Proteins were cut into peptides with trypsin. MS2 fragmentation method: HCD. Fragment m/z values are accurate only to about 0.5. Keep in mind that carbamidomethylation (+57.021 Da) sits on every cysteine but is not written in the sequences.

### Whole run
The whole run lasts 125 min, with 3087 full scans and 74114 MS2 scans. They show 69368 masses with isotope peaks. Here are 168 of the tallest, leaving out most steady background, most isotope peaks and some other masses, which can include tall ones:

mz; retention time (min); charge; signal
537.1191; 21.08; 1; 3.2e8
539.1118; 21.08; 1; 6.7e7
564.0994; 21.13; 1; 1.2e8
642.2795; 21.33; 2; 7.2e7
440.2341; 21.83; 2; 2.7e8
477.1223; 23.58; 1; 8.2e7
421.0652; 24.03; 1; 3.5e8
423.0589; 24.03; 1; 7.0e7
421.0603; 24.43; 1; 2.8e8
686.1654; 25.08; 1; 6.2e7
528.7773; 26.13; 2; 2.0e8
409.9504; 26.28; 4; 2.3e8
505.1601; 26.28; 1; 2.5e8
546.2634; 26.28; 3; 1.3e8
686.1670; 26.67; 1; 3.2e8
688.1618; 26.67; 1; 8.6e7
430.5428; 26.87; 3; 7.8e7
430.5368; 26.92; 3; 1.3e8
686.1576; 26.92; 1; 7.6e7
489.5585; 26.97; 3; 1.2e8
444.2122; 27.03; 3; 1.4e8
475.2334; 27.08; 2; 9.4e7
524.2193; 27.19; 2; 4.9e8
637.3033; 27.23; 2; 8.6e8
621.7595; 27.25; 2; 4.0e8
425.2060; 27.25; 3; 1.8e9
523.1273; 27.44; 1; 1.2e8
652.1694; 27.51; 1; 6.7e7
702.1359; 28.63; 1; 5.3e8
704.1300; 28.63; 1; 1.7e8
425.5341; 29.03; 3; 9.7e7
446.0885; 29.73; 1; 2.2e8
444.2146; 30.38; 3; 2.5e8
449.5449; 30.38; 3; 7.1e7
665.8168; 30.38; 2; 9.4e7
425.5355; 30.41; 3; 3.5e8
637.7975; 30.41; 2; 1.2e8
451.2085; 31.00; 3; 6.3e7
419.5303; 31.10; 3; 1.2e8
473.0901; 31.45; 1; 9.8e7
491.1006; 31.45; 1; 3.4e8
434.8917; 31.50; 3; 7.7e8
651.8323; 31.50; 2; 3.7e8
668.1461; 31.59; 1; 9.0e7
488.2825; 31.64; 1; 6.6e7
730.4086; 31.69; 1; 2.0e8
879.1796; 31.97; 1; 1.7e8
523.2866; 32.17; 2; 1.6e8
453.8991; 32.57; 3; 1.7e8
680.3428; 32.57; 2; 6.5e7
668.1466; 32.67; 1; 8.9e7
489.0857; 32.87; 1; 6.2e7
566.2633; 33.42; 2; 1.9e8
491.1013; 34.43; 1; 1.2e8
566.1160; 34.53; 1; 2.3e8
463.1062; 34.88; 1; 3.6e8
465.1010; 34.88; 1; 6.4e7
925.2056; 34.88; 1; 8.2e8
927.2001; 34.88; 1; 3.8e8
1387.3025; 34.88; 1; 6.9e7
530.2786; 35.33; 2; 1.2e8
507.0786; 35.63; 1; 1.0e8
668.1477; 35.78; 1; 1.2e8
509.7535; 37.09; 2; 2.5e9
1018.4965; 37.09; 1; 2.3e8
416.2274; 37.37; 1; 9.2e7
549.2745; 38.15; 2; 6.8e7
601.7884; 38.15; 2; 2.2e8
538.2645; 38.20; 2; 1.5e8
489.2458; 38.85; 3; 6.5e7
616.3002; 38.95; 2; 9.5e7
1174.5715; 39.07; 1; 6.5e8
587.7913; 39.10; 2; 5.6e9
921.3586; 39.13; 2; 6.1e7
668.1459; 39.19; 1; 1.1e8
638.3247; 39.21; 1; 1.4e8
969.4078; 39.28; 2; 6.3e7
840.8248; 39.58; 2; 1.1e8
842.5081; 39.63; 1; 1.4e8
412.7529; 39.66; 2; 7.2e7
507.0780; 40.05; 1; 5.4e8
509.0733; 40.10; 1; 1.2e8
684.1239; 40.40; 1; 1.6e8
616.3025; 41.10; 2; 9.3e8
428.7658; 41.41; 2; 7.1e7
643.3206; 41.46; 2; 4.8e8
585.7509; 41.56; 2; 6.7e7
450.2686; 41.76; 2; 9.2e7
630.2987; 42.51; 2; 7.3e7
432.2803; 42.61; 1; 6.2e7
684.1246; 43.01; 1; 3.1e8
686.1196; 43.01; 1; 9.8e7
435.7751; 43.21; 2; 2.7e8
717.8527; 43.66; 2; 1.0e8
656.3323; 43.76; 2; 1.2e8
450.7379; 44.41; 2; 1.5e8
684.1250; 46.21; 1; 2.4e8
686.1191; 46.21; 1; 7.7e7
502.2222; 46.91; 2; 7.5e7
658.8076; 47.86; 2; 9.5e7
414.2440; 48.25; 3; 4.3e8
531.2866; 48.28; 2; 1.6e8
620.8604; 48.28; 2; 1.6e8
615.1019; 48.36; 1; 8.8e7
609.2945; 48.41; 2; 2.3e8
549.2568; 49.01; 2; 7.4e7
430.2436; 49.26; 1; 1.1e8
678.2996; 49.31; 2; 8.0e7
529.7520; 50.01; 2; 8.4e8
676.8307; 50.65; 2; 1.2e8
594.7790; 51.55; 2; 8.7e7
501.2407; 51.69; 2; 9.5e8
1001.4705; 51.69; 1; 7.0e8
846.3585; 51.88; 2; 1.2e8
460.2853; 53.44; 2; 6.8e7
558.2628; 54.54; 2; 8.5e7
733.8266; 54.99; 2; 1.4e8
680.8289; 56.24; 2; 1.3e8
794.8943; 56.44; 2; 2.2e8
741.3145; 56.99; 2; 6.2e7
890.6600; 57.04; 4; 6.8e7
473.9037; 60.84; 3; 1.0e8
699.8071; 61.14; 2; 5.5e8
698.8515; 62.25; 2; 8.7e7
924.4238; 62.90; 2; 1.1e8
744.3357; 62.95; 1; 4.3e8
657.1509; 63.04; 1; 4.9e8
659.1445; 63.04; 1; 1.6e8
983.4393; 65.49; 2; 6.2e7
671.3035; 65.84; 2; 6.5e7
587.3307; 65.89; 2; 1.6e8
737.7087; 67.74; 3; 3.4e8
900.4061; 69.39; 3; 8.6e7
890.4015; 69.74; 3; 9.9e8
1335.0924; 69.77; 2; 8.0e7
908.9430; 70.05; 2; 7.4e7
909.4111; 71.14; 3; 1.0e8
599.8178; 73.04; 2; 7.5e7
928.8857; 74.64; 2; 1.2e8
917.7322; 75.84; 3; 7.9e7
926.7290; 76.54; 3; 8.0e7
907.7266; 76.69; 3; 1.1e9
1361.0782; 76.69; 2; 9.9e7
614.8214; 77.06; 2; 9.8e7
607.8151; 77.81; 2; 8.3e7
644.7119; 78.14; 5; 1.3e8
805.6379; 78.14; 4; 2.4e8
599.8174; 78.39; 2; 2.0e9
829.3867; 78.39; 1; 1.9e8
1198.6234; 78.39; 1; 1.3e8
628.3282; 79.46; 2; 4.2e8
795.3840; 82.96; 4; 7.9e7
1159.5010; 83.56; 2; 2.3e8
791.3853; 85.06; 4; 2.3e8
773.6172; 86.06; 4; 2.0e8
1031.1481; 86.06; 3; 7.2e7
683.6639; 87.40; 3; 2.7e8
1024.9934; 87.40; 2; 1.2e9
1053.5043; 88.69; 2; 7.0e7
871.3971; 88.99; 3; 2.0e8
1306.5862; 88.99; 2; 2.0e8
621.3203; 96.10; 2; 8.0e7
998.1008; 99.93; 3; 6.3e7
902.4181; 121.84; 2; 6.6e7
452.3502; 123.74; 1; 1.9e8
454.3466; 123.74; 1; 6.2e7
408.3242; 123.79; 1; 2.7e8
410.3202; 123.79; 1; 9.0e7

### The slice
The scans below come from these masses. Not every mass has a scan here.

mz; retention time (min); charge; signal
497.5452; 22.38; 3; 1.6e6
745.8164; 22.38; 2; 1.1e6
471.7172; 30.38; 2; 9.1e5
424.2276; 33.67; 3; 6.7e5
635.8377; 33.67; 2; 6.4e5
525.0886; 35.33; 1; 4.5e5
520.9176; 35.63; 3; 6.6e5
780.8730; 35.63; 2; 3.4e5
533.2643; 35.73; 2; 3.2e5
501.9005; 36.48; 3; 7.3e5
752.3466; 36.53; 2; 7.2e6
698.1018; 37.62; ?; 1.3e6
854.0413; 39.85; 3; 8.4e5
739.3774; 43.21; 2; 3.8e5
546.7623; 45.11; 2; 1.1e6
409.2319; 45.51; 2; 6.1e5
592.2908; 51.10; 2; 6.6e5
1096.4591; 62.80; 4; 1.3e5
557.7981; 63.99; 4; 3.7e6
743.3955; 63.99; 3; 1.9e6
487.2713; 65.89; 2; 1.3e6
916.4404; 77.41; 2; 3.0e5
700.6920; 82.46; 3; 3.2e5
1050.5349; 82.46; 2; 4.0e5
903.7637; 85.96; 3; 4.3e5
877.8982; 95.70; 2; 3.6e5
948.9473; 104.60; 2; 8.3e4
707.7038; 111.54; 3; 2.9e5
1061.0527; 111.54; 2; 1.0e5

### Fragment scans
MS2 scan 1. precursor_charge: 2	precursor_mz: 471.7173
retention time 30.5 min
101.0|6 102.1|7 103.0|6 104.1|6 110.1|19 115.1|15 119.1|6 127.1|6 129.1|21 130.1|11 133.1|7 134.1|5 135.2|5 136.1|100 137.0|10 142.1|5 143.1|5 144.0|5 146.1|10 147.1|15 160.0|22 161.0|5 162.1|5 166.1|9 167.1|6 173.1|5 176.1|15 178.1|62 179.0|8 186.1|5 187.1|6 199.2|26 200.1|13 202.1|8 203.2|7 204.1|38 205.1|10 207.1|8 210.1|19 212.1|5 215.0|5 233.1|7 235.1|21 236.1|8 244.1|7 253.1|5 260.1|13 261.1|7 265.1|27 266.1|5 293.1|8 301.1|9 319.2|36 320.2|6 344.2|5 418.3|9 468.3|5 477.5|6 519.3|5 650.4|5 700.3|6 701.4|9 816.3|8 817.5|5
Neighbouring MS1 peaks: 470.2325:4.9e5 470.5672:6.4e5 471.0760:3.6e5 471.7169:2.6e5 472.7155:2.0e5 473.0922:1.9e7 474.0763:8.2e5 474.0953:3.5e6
Interpretation: YEMTVN[+0.9840]GK
Posterior probability: 99%
Interpreted peaks: {"104.1": "immonium M", "129.1": "y1-H2O", "147.1": "y1", "186.1": "y2-H2O", "187.1": "y2-NH3", "204.1": "y2", "265.1": "a2", "293.1": "b2", "301.1": "y3-H2O", "319.2": "y3", "418.3": "y4", "519.3": "y5", "650.4": "y6"}

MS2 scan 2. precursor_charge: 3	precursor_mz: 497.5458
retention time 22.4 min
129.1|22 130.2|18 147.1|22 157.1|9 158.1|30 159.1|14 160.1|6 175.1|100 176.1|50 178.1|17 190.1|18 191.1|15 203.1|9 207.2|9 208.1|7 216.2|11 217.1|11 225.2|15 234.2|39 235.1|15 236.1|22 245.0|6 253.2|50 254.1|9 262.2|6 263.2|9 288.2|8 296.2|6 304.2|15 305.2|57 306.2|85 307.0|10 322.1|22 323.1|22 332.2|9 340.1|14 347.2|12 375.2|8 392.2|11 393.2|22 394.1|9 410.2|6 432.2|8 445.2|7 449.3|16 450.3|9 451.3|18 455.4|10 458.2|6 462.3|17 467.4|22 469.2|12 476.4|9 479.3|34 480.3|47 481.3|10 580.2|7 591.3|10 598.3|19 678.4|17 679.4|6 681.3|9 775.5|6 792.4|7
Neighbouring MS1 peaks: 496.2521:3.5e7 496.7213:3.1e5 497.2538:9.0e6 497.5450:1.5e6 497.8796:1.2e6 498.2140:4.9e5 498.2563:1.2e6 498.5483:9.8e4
Interpretation: DHSEETNSDELSK
Posterior probability: 99%
Interpreted peaks: {"129.1": "y1-H2O", "147.1": "y1", "216.2": "y2-H2O", "225.2": "a2", "234.2": "y2", "253.2": "b2", "296.2": "y5++", "322.1": "b3-H2O", "340.1": "b3 or y6++", "347.2": "y3", "458.2": "y4-H2O", "469.2": "b4", "476.4": "y4", "580.2": "b5-H2O", "591.3": "y5", "598.3": "b5", "678.4": "y6", "681.3": "b6-H2O", "775.5": "y7-NH3", "792.4": "y7"}

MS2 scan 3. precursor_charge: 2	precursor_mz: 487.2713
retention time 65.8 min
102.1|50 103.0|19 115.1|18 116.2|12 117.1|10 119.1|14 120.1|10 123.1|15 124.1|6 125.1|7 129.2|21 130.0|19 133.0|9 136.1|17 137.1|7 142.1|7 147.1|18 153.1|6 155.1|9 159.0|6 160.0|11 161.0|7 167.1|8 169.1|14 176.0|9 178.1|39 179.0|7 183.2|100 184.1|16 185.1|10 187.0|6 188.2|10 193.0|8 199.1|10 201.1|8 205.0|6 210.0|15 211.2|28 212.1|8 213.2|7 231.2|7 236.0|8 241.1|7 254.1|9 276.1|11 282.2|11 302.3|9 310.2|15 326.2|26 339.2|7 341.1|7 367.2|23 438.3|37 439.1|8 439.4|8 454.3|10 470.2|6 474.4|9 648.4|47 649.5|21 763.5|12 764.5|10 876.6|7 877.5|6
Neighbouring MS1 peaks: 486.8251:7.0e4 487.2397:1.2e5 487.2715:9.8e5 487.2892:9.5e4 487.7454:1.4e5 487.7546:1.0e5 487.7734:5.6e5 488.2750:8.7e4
Interpretation: PLDPIAGYK
Posterior probability: 99%
Interpreted peaks: {"129.2": "y1-H2O", "136.1": "immonium Y", "147.1": "y1", "183.2": "a2", "211.2": "b2", "310.2": "y2", "326.2": "b3", "367.2": "y3", "438.3": "y4", "648.4": "y6", "649.5": "y6 isotope", "763.5": "y7", "876.6": "y8"}

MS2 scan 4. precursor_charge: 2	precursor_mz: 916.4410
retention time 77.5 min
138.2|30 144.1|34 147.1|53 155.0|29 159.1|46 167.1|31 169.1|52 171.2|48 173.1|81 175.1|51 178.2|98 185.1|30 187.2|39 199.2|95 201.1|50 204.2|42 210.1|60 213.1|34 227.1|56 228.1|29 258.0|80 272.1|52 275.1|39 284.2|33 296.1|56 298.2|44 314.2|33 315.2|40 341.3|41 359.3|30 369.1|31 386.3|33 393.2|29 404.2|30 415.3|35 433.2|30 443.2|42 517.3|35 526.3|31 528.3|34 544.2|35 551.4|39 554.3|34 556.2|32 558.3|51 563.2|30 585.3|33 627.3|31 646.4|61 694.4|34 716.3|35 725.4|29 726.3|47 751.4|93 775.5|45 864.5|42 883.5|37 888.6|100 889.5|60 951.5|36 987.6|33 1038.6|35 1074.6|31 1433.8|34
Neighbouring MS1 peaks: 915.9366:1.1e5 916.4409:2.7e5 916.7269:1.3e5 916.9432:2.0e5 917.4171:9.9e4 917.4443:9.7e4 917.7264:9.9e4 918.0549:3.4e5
Interpretation: SLPTDEDSVLEELEQK
Posterior probability: 99%
Interpreted peaks: {"147.1": "y1", "173.1": "a2", "201.1": "b2", "275.1": "y2", "298.2": "b3", "404.2": "y3", "517.3": "y4", "646.4": "y5", "775.5": "y6", "888.6": "y7", "889.5": "y7 isotope", "987.6": "y8", "1074.6": "y9", "1433.8": "y12"}

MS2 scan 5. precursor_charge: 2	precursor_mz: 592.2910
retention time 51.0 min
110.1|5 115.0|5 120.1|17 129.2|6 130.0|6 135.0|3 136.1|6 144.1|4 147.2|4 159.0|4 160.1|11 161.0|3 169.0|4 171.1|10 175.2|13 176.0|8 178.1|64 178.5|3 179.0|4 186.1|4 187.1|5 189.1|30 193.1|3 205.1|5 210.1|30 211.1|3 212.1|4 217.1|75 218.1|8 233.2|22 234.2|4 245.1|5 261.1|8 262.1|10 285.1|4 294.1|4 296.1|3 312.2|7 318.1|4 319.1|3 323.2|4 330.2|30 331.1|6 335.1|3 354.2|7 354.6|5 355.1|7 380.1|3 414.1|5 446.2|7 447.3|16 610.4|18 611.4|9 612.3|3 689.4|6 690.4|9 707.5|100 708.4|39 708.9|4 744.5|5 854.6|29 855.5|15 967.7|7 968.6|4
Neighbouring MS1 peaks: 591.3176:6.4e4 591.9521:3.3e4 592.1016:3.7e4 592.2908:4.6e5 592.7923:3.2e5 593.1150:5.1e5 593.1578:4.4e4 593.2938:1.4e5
Interpretation: SELFPYGQSR
Posterior probability: 99%
Interpreted peaks: {"120.1": "immonium F", "136.1": "immonium Y", "175.2": "y1", "189.1": "a2", "217.1": "b2", "262.1": "y2", "312.2": "b3-H2O", "330.2": "b3", "447.3": "y4", "610.4": "y5", "611.4": "y5 isotope", "689.4": "y6-H2O", "690.4": "y6-NH3", "707.5": "y6", "708.4": "y6 isotope", "854.6": "y7", "855.5": "y7 isotope", "967.7": "y8", "968.6": "y8 isotope"}

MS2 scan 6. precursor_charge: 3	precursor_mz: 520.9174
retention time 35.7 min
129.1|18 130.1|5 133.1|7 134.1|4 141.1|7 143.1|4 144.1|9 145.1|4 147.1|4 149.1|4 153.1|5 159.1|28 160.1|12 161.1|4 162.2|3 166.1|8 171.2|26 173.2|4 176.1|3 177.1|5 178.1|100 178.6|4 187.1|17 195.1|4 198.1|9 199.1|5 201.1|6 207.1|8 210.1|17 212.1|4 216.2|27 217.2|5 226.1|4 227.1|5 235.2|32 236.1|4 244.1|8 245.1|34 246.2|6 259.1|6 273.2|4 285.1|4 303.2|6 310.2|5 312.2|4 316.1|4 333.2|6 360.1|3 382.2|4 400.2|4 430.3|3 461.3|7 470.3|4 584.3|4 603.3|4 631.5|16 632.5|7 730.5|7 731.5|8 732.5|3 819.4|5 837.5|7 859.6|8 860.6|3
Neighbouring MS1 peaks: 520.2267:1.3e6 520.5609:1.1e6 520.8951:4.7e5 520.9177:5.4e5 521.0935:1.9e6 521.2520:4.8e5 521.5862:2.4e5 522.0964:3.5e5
Interpretation: DAGEEAEEVGLKGEK
Posterior probability: 99%
Interpreted peaks: {"129.1": "y1-H2O", "147.1": "y1", "159.1": "a2", "187.1": "b2", "216.2": "a3", "244.1": "b3", "333.2": "y3", "461.3": "y4", "631.5": "y6", "632.5": "y6 isotope", "730.5": "y7", "859.6": "y8", "860.6": "y8 isotope"}

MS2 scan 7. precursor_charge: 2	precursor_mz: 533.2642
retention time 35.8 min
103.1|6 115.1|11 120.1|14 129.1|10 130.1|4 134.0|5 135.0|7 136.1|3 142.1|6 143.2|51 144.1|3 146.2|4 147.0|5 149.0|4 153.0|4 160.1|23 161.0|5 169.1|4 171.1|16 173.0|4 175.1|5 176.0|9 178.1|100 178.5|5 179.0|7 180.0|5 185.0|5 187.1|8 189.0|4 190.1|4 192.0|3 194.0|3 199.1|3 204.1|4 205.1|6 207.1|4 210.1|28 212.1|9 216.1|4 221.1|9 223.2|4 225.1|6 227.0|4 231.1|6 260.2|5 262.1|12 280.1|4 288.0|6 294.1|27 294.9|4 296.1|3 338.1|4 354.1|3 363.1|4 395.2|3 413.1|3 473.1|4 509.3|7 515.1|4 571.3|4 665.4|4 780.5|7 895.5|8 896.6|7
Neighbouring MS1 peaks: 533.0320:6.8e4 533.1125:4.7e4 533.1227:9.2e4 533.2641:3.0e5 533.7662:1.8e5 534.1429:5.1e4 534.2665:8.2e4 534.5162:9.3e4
Interpretation: AVDDGVNTFK
Posterior probability: 95%
Interpreted peaks: {"120.1": "immonium F", "129.1": "y1-H2O", "143.2": "a2", "147.0": "y1", "153.0": "b2-H2O", "171.1": "b2", "294.1": "y2", "395.2": "y3", "509.3": "y4", "665.4": "y6", "780.5": "y7", "895.5": "y8"}

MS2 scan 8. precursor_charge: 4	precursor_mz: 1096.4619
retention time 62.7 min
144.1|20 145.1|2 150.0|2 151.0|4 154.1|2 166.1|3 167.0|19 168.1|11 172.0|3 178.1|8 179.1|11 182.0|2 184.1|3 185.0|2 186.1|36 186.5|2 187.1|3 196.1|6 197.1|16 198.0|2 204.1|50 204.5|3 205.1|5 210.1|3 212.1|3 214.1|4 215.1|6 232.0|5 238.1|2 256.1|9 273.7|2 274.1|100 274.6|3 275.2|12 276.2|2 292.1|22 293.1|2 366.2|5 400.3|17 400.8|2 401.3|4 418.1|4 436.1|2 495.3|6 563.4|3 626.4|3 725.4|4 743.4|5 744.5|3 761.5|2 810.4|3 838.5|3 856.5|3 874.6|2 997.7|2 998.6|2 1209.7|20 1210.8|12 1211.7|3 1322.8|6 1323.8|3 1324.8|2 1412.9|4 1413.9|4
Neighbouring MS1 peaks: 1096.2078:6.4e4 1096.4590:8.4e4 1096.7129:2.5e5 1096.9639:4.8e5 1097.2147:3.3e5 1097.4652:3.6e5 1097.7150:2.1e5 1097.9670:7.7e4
Interpretation: no peptide assigned

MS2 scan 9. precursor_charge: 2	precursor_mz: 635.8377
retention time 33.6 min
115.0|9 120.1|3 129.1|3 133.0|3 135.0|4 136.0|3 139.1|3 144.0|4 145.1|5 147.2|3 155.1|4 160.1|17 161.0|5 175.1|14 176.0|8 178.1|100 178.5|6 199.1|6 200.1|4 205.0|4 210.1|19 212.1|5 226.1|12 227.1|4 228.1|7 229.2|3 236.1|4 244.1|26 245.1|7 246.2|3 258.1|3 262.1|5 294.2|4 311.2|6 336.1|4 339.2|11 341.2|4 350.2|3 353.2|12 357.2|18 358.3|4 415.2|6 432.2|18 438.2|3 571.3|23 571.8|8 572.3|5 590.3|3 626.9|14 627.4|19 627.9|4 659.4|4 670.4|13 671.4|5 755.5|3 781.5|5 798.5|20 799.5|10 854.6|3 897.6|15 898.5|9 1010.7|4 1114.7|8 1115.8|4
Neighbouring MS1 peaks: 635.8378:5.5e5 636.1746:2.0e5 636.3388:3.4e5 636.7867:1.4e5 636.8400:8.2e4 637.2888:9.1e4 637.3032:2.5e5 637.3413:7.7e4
Interpretation: ENLVQVRPCR
Posterior probability: 99%
Interpreted peaks: {"175.1": "y1", "226.1": "b2-H2O", "244.1": "b2", "339.2": "b3-H2O", "357.2": "b3", "358.3": "b3 isotope", "415.2": "y3-NH3", "432.2": "y3", "438.2": "b4-H2O", "571.8": "y9++", "626.9": "parent-H2O++", "670.4": "y5-NH3", "671.4": "y5-NH3 isotope", "798.5": "y6-NH3", "799.5": "y6-NH3 isotope", "897.6": "y7-NH3", "898.5": "y7-NH3 isotope"}

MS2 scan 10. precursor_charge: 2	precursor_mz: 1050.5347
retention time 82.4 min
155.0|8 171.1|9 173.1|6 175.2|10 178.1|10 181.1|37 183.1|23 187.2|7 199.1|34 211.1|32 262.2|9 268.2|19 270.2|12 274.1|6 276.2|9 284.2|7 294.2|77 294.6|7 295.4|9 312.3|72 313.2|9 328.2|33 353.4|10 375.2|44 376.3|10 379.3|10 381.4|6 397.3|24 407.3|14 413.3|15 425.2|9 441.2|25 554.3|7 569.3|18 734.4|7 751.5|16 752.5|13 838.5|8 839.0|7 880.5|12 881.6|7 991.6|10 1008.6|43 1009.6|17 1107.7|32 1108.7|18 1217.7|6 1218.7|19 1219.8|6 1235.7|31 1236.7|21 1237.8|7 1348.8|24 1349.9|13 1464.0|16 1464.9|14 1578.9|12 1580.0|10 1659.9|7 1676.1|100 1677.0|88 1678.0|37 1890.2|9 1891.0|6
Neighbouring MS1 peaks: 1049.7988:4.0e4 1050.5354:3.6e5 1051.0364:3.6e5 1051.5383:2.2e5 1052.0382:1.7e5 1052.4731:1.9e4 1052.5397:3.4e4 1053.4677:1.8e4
Interpretation: LPTLPDDIQVQENFDLSR
Posterior probability: 99%
Interpreted peaks: {"175.2": "y1", "183.1": "a2", "211.1": "b2", "262.2": "y2", "284.2": "a3", "294.2": "b3-H2O", "312.3": "b3", "375.2": "y3", "376.3": "y3 isotope", "397.3": "a4", "407.3": "b4-H2O", "554.3": "y9++", "751.5": "y6", "752.5": "b7", "838.5": "y14++", "880.5": "y7", "881.6": "y7 isotope", "991.6": "y8-NH3", "1008.6": "y8", "1009.6": "y8 isotope", "1107.7": "y9", "1108.7": "y9 isotope", "1217.7": "y10-H2O", "1218.7": "y10-NH3", "1219.8": "y10-NH3 isotope", "1235.7": "y10", "1236.7": "y10 isotope", "1348.8": "y11", "1464.0": "b13 or y12", "1578.9": "y13", "1580.0": "y13 isotope", "1676.1": "y14", "1677.0": "y14 isotope", "1890.2": "y16", "1891.0": "y16 isotope"}

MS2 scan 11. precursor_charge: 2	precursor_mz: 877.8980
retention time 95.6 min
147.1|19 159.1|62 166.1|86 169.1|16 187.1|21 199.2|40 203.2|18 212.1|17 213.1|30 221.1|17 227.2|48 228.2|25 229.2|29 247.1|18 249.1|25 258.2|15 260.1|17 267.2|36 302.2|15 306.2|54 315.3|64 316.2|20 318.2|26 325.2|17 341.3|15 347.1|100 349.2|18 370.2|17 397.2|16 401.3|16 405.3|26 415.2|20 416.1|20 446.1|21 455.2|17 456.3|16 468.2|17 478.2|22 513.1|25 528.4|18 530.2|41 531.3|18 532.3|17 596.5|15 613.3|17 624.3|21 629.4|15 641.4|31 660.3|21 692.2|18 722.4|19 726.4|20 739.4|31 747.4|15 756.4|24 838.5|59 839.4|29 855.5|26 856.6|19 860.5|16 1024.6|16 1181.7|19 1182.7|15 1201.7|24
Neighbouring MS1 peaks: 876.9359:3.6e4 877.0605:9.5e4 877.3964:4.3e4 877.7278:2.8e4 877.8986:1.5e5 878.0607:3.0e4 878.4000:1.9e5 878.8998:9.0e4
Interpretation: LLNNWDVCADMVGTF
Posterior probability: 99%
Interpreted peaks: {"159.1": "immonium W", "166.1": "y1", "199.2": "a2", "227.2": "b2", "267.2": "y2", "306.2": "y3-H2O", "341.3": "b3", "405.3": "y4-H2O", "455.2": "b4", "613.3": "a5", "624.3": "b5-NH3", "641.4": "b5", "722.4": "y7-H2O", "739.4": "b6-NH3", "756.4": "b6", "838.5": "b7-NH3", "839.4": "b7-NH3 isotope", "855.5": "b7", "1201.7": "b10"}

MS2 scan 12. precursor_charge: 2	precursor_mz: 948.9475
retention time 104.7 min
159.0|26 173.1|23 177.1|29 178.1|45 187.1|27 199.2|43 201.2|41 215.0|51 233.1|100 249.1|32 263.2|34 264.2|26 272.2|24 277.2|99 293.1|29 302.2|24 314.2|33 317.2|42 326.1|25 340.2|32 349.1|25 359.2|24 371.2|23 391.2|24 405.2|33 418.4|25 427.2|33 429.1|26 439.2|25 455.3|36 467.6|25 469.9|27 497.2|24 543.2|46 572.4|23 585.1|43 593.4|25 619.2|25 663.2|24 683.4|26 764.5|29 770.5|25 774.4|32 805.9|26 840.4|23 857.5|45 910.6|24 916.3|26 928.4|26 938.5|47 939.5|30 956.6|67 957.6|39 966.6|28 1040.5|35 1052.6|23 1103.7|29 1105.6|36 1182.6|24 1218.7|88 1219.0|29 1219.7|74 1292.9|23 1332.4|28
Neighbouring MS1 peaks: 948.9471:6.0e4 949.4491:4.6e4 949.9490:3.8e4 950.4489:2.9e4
Interpretation: IPESGGDNSVFDIFELTG
Posterior probability: 45%
Next best: LPESGGDNSVFDIFELTG (45%)
Leucine and isoleucine cannot be told apart here.
Interpreted peaks, assuming the first: {"177.1": "y2", "272.2": "y3-H2O", "340.2": "b3", "427.2": "b4", "770.5": "b8", "840.4": "b9-NH3", "857.5": "b9", "938.5": "b10-H2O", "939.5": "b10-H2O isotope", "956.6": "b10", "957.6": "b10 isotope", "1040.5": "y9", "1103.7": "b11", "1218.7": "b12"}

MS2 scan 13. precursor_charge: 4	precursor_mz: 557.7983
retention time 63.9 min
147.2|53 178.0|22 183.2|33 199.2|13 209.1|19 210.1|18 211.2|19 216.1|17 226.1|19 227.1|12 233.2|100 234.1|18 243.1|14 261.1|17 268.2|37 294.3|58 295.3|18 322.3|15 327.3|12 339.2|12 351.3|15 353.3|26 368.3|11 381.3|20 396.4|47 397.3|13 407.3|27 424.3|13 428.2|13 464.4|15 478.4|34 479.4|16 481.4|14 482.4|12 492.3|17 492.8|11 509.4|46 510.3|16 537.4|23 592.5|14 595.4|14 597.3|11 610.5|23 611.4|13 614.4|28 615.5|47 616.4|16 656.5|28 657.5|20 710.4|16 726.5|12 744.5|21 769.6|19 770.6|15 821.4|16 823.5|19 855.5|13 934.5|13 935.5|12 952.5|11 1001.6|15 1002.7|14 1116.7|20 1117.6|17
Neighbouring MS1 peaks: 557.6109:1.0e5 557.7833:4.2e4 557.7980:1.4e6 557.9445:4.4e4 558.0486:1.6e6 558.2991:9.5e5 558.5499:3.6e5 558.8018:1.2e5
Interpretation: FIKPLGLTNQDEQEHALFK
Posterior probability: 99%
Interpreted peaks: {"147.2": "y1", "233.2": "a2", "261.1": "b2", "294.3": "y2", "407.3": "y3", "478.4": "y4", "615.5": "y5", "616.4": "y5 isotope", "656.5": "b6", "726.5": "y6-H2O", "744.5": "y6", "769.6": "b7", "855.5": "y7-NH3", "1001.6": "y8", "1116.7": "y9", "1117.6": "y9 isotope"}

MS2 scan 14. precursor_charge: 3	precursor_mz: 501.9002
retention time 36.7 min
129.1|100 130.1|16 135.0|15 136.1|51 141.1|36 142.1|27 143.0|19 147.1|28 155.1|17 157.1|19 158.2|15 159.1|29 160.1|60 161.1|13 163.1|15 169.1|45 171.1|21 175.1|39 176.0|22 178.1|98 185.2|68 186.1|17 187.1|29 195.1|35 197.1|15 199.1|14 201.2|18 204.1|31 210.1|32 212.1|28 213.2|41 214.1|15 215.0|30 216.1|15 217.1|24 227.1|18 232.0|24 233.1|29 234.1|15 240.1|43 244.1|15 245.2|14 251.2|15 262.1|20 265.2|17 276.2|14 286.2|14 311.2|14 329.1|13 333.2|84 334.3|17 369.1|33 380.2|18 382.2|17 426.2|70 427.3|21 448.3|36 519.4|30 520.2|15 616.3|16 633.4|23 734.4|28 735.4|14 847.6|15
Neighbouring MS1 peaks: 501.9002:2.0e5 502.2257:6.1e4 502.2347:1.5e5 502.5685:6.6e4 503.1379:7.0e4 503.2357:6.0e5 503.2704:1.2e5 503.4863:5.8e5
Interpretation: ACPAAADLTNADGTR
Posterior probability: 99%
Interpreted peaks: {"157.1": "y1-H2O", "175.1": "y1", "204.1": "a2", "232.0": "b2", "276.2": "y2", "311.2": "b3-H2O", "329.1": "b3 or b7++", "333.2": "y3", "448.3": "y4", "519.4": "y5", "616.3": "y6-NH3", "633.4": "y6", "734.4": "y7", "735.4": "y7 isotope"}

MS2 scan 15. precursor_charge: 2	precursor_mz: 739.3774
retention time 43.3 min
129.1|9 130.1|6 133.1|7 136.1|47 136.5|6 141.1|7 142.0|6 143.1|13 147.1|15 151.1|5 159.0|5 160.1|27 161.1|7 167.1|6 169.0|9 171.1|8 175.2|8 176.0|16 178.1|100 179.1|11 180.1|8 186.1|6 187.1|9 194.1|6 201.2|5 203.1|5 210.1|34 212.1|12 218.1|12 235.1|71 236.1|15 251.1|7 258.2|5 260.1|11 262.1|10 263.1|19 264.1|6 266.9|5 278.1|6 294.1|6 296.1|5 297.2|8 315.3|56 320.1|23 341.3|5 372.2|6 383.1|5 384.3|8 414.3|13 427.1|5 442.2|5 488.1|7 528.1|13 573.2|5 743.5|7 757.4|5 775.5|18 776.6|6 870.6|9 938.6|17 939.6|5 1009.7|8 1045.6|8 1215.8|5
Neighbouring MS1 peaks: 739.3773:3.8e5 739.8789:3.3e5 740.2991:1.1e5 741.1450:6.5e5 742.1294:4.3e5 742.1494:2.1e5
Interpretation: YVGLSANQCAVPAK
Posterior probability: 99%
Interpreted peaks: {"129.1": "y1-H2O", "147.1": "y1", "201.2": "y2-NH3", "218.1": "y2", "235.1": "a2", "263.1": "b2", "297.2": "y3-H2O", "315.3": "y3", "320.1": "b3", "414.3": "y4", "573.2": "b6-H2O", "1045.6": "y10", "1215.8": "y12"}

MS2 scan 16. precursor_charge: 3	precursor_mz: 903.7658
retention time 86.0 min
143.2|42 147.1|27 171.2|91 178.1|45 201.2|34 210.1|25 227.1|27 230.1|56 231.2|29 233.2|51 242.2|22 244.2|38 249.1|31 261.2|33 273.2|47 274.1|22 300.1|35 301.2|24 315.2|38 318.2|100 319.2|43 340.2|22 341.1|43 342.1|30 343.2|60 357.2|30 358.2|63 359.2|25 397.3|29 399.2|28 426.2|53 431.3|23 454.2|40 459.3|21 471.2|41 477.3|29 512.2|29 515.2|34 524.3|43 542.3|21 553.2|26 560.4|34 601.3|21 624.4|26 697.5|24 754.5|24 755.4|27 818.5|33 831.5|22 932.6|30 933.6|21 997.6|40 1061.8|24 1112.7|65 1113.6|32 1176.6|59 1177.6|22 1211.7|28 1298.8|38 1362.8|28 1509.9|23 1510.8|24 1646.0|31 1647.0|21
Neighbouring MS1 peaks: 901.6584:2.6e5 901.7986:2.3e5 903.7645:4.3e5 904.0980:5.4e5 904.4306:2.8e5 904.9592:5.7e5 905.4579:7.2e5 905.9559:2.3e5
Interpretation: GLFLQDNIVAEFSVDENGHM[+15.9949]SATAK
Posterior probability: 99%
Interpreted peaks: {"143.2": "a2", "147.1": "y1", "171.2": "b2", "300.1": "b3-H2O", "318.2": "b3", "426.2": "y12+++", "431.3": "b4", "459.3": "y5-H2O", "477.3": "y5", "542.3": "b5-NH3", "624.4": "y6", "755.4": "y14++", "818.5": "y8", "932.6": "y9", "933.6": "y9 isotope", "1061.8": "y10", "1176.6": "y11", "1177.6": "y11 isotope", "1362.8": "y13", "1509.9": "y14", "1510.8": "y14 isotope"}

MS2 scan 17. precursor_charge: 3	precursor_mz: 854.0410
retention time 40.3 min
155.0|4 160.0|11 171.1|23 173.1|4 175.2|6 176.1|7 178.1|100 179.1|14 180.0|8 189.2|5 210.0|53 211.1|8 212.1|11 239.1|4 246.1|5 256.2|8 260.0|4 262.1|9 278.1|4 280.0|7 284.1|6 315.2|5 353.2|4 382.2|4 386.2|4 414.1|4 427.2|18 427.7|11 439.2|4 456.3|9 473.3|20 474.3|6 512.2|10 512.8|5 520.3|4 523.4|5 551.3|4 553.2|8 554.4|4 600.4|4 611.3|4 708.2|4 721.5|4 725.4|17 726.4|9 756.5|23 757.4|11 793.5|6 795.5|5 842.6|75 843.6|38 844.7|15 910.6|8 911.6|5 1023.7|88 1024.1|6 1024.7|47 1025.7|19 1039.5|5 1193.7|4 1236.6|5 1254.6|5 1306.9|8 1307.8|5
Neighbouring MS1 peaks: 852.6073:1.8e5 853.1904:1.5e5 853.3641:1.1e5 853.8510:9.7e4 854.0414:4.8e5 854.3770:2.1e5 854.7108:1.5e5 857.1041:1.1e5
Interpretation: GDNHEGDPGCAGSP[+15.9949]GLP[+15.9949]GPP[+15.9949]GLP[+15.9949]GQR
Posterior probability: 40%
Interpreted peaks: {"155.0": "b2-H2O", "173.1": "b2", "175.2": "y1", "427.2": "y8++", "473.3": "y4", "474.3": "y4 isotope", "520.3": "b10++", "553.2": "b5", "554.4": "b5 isotope", "725.4": "b7", "726.4": "b7 isotope", "756.5": "y7", "757.4": "y7 isotope", "910.6": "y9", "911.6": "y9 isotope", "1023.7": "y10", "1039.5": "b10", "1193.7": "y12", "1236.6": "b13-H2O", "1254.6": "b13", "1306.9": "y13", "1307.8": "y13 isotope"}

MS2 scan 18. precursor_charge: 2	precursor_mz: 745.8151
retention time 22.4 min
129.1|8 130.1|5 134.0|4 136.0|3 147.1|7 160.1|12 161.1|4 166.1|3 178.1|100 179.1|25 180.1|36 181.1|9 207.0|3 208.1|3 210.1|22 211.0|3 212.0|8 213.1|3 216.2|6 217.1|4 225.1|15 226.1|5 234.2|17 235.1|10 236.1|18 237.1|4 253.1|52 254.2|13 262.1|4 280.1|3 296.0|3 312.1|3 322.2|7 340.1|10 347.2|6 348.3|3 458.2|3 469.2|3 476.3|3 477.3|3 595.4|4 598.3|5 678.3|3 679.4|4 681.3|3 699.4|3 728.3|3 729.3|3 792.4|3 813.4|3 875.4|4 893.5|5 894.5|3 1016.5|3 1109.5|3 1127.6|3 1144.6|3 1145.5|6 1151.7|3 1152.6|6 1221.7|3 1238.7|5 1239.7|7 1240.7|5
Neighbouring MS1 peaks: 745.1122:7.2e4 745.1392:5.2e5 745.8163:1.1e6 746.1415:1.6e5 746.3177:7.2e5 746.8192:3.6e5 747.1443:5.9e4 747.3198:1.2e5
Same neutral mass as scan 2, in a different charge state and at about the same time. Recurring here: scan 2's b4, b5, y1, y2, y3, y4, y6 and y7.
Interpretation: DHSEETNSDELSK
Posterior probability: 99%
Interpreted peaks: {"129.1": "y1-H2O", "147.1": "y1", "216.2": "y2-H2O", "225.1": "a2", "234.2": "y2", "236.1": "b2-NH3", "253.1": "b2", "312.1": "a3", "322.2": "b3-H2O", "340.1": "b3", "347.2": "y3", "458.2": "y4-H2O", "469.2": "b4", "476.3": "y4", "598.3": "b5", "678.3": "y6", "681.3": "b6-H2O", "699.4": "b6", "792.4": "y7", "813.4": "b7", "875.4": "y8-H2O", "893.5": "y8", "894.5": "y8 isotope", "1144.6": "b10", "1238.7": "y11"}

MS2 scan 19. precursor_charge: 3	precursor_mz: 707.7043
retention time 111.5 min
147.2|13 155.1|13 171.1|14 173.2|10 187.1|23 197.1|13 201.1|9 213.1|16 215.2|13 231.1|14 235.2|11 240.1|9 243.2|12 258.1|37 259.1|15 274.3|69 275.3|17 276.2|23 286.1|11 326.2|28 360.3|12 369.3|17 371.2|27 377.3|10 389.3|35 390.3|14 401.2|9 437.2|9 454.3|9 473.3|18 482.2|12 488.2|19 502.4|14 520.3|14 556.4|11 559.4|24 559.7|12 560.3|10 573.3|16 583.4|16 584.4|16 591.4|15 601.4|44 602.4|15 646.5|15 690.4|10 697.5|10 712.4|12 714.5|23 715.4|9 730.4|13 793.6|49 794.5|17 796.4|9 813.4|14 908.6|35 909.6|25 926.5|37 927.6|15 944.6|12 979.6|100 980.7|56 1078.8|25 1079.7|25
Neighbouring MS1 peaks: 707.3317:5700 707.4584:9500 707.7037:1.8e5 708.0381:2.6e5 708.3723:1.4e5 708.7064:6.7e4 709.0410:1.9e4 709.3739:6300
Interpretation: ITEEQLETVVADFSGLLEK
Posterior probability: 99%
Interpreted peaks: {"147.2": "y1", "215.2": "b2", "276.2": "y2", "326.2": "b3-H2O", "389.3": "y3", "473.3": "b4", "502.4": "y4", "559.4": "y5", "583.4": "b5-H2O", "584.4": "b5-NH3", "601.4": "b5", "602.4": "b5 isotope", "646.5": "y6", "697.5": "b6-NH3", "714.5": "b6", "715.4": "b6 isotope", "793.6": "y7", "794.5": "y7 isotope", "908.6": "y8", "909.6": "y8 isotope", "926.5": "b8-H2O", "927.6": "b8-H2O isotope", "944.6": "b8", "979.6": "y9", "980.7": "y9 isotope", "1078.8": "y10"}

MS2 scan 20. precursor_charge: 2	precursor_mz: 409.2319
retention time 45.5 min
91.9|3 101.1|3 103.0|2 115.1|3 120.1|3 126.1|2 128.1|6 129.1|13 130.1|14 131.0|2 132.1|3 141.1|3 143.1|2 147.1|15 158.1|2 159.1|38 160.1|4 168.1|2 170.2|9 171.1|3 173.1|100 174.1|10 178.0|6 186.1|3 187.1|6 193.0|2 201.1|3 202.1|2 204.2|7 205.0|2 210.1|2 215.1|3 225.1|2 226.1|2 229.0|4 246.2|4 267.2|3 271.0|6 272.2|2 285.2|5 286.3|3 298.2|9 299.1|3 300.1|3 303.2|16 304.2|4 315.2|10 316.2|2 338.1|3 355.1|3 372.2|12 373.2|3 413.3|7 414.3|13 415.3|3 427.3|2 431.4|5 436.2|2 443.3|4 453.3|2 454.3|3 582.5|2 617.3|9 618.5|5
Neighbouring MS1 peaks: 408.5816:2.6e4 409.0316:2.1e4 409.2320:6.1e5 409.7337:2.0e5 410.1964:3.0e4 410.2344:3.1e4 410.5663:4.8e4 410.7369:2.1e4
Interpretation: SLWQGVK
Posterior probability: 99%
Interpreted peaks: {"129.1": "y1-H2O", "130.1": "y1-NH3", "147.1": "y1", "159.1": "immonium W", "173.1": "a2", "201.1": "b2", "246.2": "y2", "285.2": "y3-H2O", "303.2": "y3", "414.3": "y4-NH3", "415.3": "y4-NH3 isotope", "617.3": "y5", "618.5": "y5 isotope"}

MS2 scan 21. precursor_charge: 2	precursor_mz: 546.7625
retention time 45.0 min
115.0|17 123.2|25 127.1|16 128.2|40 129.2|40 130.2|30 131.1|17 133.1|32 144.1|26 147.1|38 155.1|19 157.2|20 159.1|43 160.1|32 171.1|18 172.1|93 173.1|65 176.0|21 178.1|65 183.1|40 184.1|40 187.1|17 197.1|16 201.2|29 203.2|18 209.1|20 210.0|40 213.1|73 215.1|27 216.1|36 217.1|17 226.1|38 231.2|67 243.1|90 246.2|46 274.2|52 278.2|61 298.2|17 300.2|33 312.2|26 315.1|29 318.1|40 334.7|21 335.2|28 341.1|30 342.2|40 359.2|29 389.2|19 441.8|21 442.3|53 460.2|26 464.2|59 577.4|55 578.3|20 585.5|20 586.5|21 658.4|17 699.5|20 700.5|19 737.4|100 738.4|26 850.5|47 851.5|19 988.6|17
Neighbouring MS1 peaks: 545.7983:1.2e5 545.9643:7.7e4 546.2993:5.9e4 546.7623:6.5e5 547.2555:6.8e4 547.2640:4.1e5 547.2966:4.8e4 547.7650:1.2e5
Interpretation: NGAICIGEMK
Posterior probability: 99%
Interpreted peaks: {"144.1": "a2", "147.1": "y1", "155.1": "b2-NH3", "172.1": "b2", "215.1": "a3", "226.1": "b3-NH3", "243.1": "b3", "278.2": "y2", "389.2": "y3-H2O", "464.2": "y4", "577.4": "y5", "578.3": "y5 isotope", "658.4": "a7", "737.4": "y6", "738.4": "y6 isotope", "850.5": "y7", "851.5": "y7 isotope"}

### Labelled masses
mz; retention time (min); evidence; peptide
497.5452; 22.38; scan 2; DHSEETNSDELSK
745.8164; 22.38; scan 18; DHSEETNSDELSK
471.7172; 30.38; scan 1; YEMTVN[+0.9840]GK
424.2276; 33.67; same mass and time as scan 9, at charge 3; ENLVQVRPCR
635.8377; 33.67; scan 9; ENLVQVRPCR
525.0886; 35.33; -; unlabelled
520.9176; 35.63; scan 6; DAGEEAEEVGLKGEK
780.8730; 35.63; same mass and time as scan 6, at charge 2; DAGEEAEEVGLKGEK
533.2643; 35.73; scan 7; AVDDGVNTFK
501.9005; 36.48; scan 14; ACPAAADLTNADGTR
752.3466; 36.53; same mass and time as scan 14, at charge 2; ACPAAADLTNADGTR
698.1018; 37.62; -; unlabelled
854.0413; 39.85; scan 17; GDNHEGDPGCAGSP[+15.9949]GLP[+15.9949]GPP[+15.9949]GLP[+15.9949]GQR (only a guess)
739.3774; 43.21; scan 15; YVGLSANQCAVPAK
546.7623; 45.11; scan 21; NGAICIGEMK
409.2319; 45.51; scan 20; SLWQGVK
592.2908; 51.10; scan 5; SELFPYGQSR
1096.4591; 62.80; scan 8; unlabelled
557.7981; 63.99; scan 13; FIKPLGLTNQDEQEHALFK
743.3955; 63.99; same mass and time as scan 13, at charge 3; FIKPLGLTNQDEQEHALFK
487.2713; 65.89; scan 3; PLDPIAGYK
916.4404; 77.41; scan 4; SLPTDEDSVLEELEQK
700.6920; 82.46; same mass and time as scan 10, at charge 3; LPTLPDDIQVQENFDLSR
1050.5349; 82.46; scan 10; LPTLPDDIQVQENFDLSR
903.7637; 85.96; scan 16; GLFLQDNIVAEFSVDENGHM[+15.9949]SATAK
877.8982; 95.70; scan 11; LLNNWDVCADMVGTF
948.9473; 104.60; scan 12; IPESGGDNSVFDIFELTG (I or L uncertain)
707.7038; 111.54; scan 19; ITEEQLETVVADFSGLLEK
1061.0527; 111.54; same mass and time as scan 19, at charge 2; ITEEQLETVVADFSGLLEK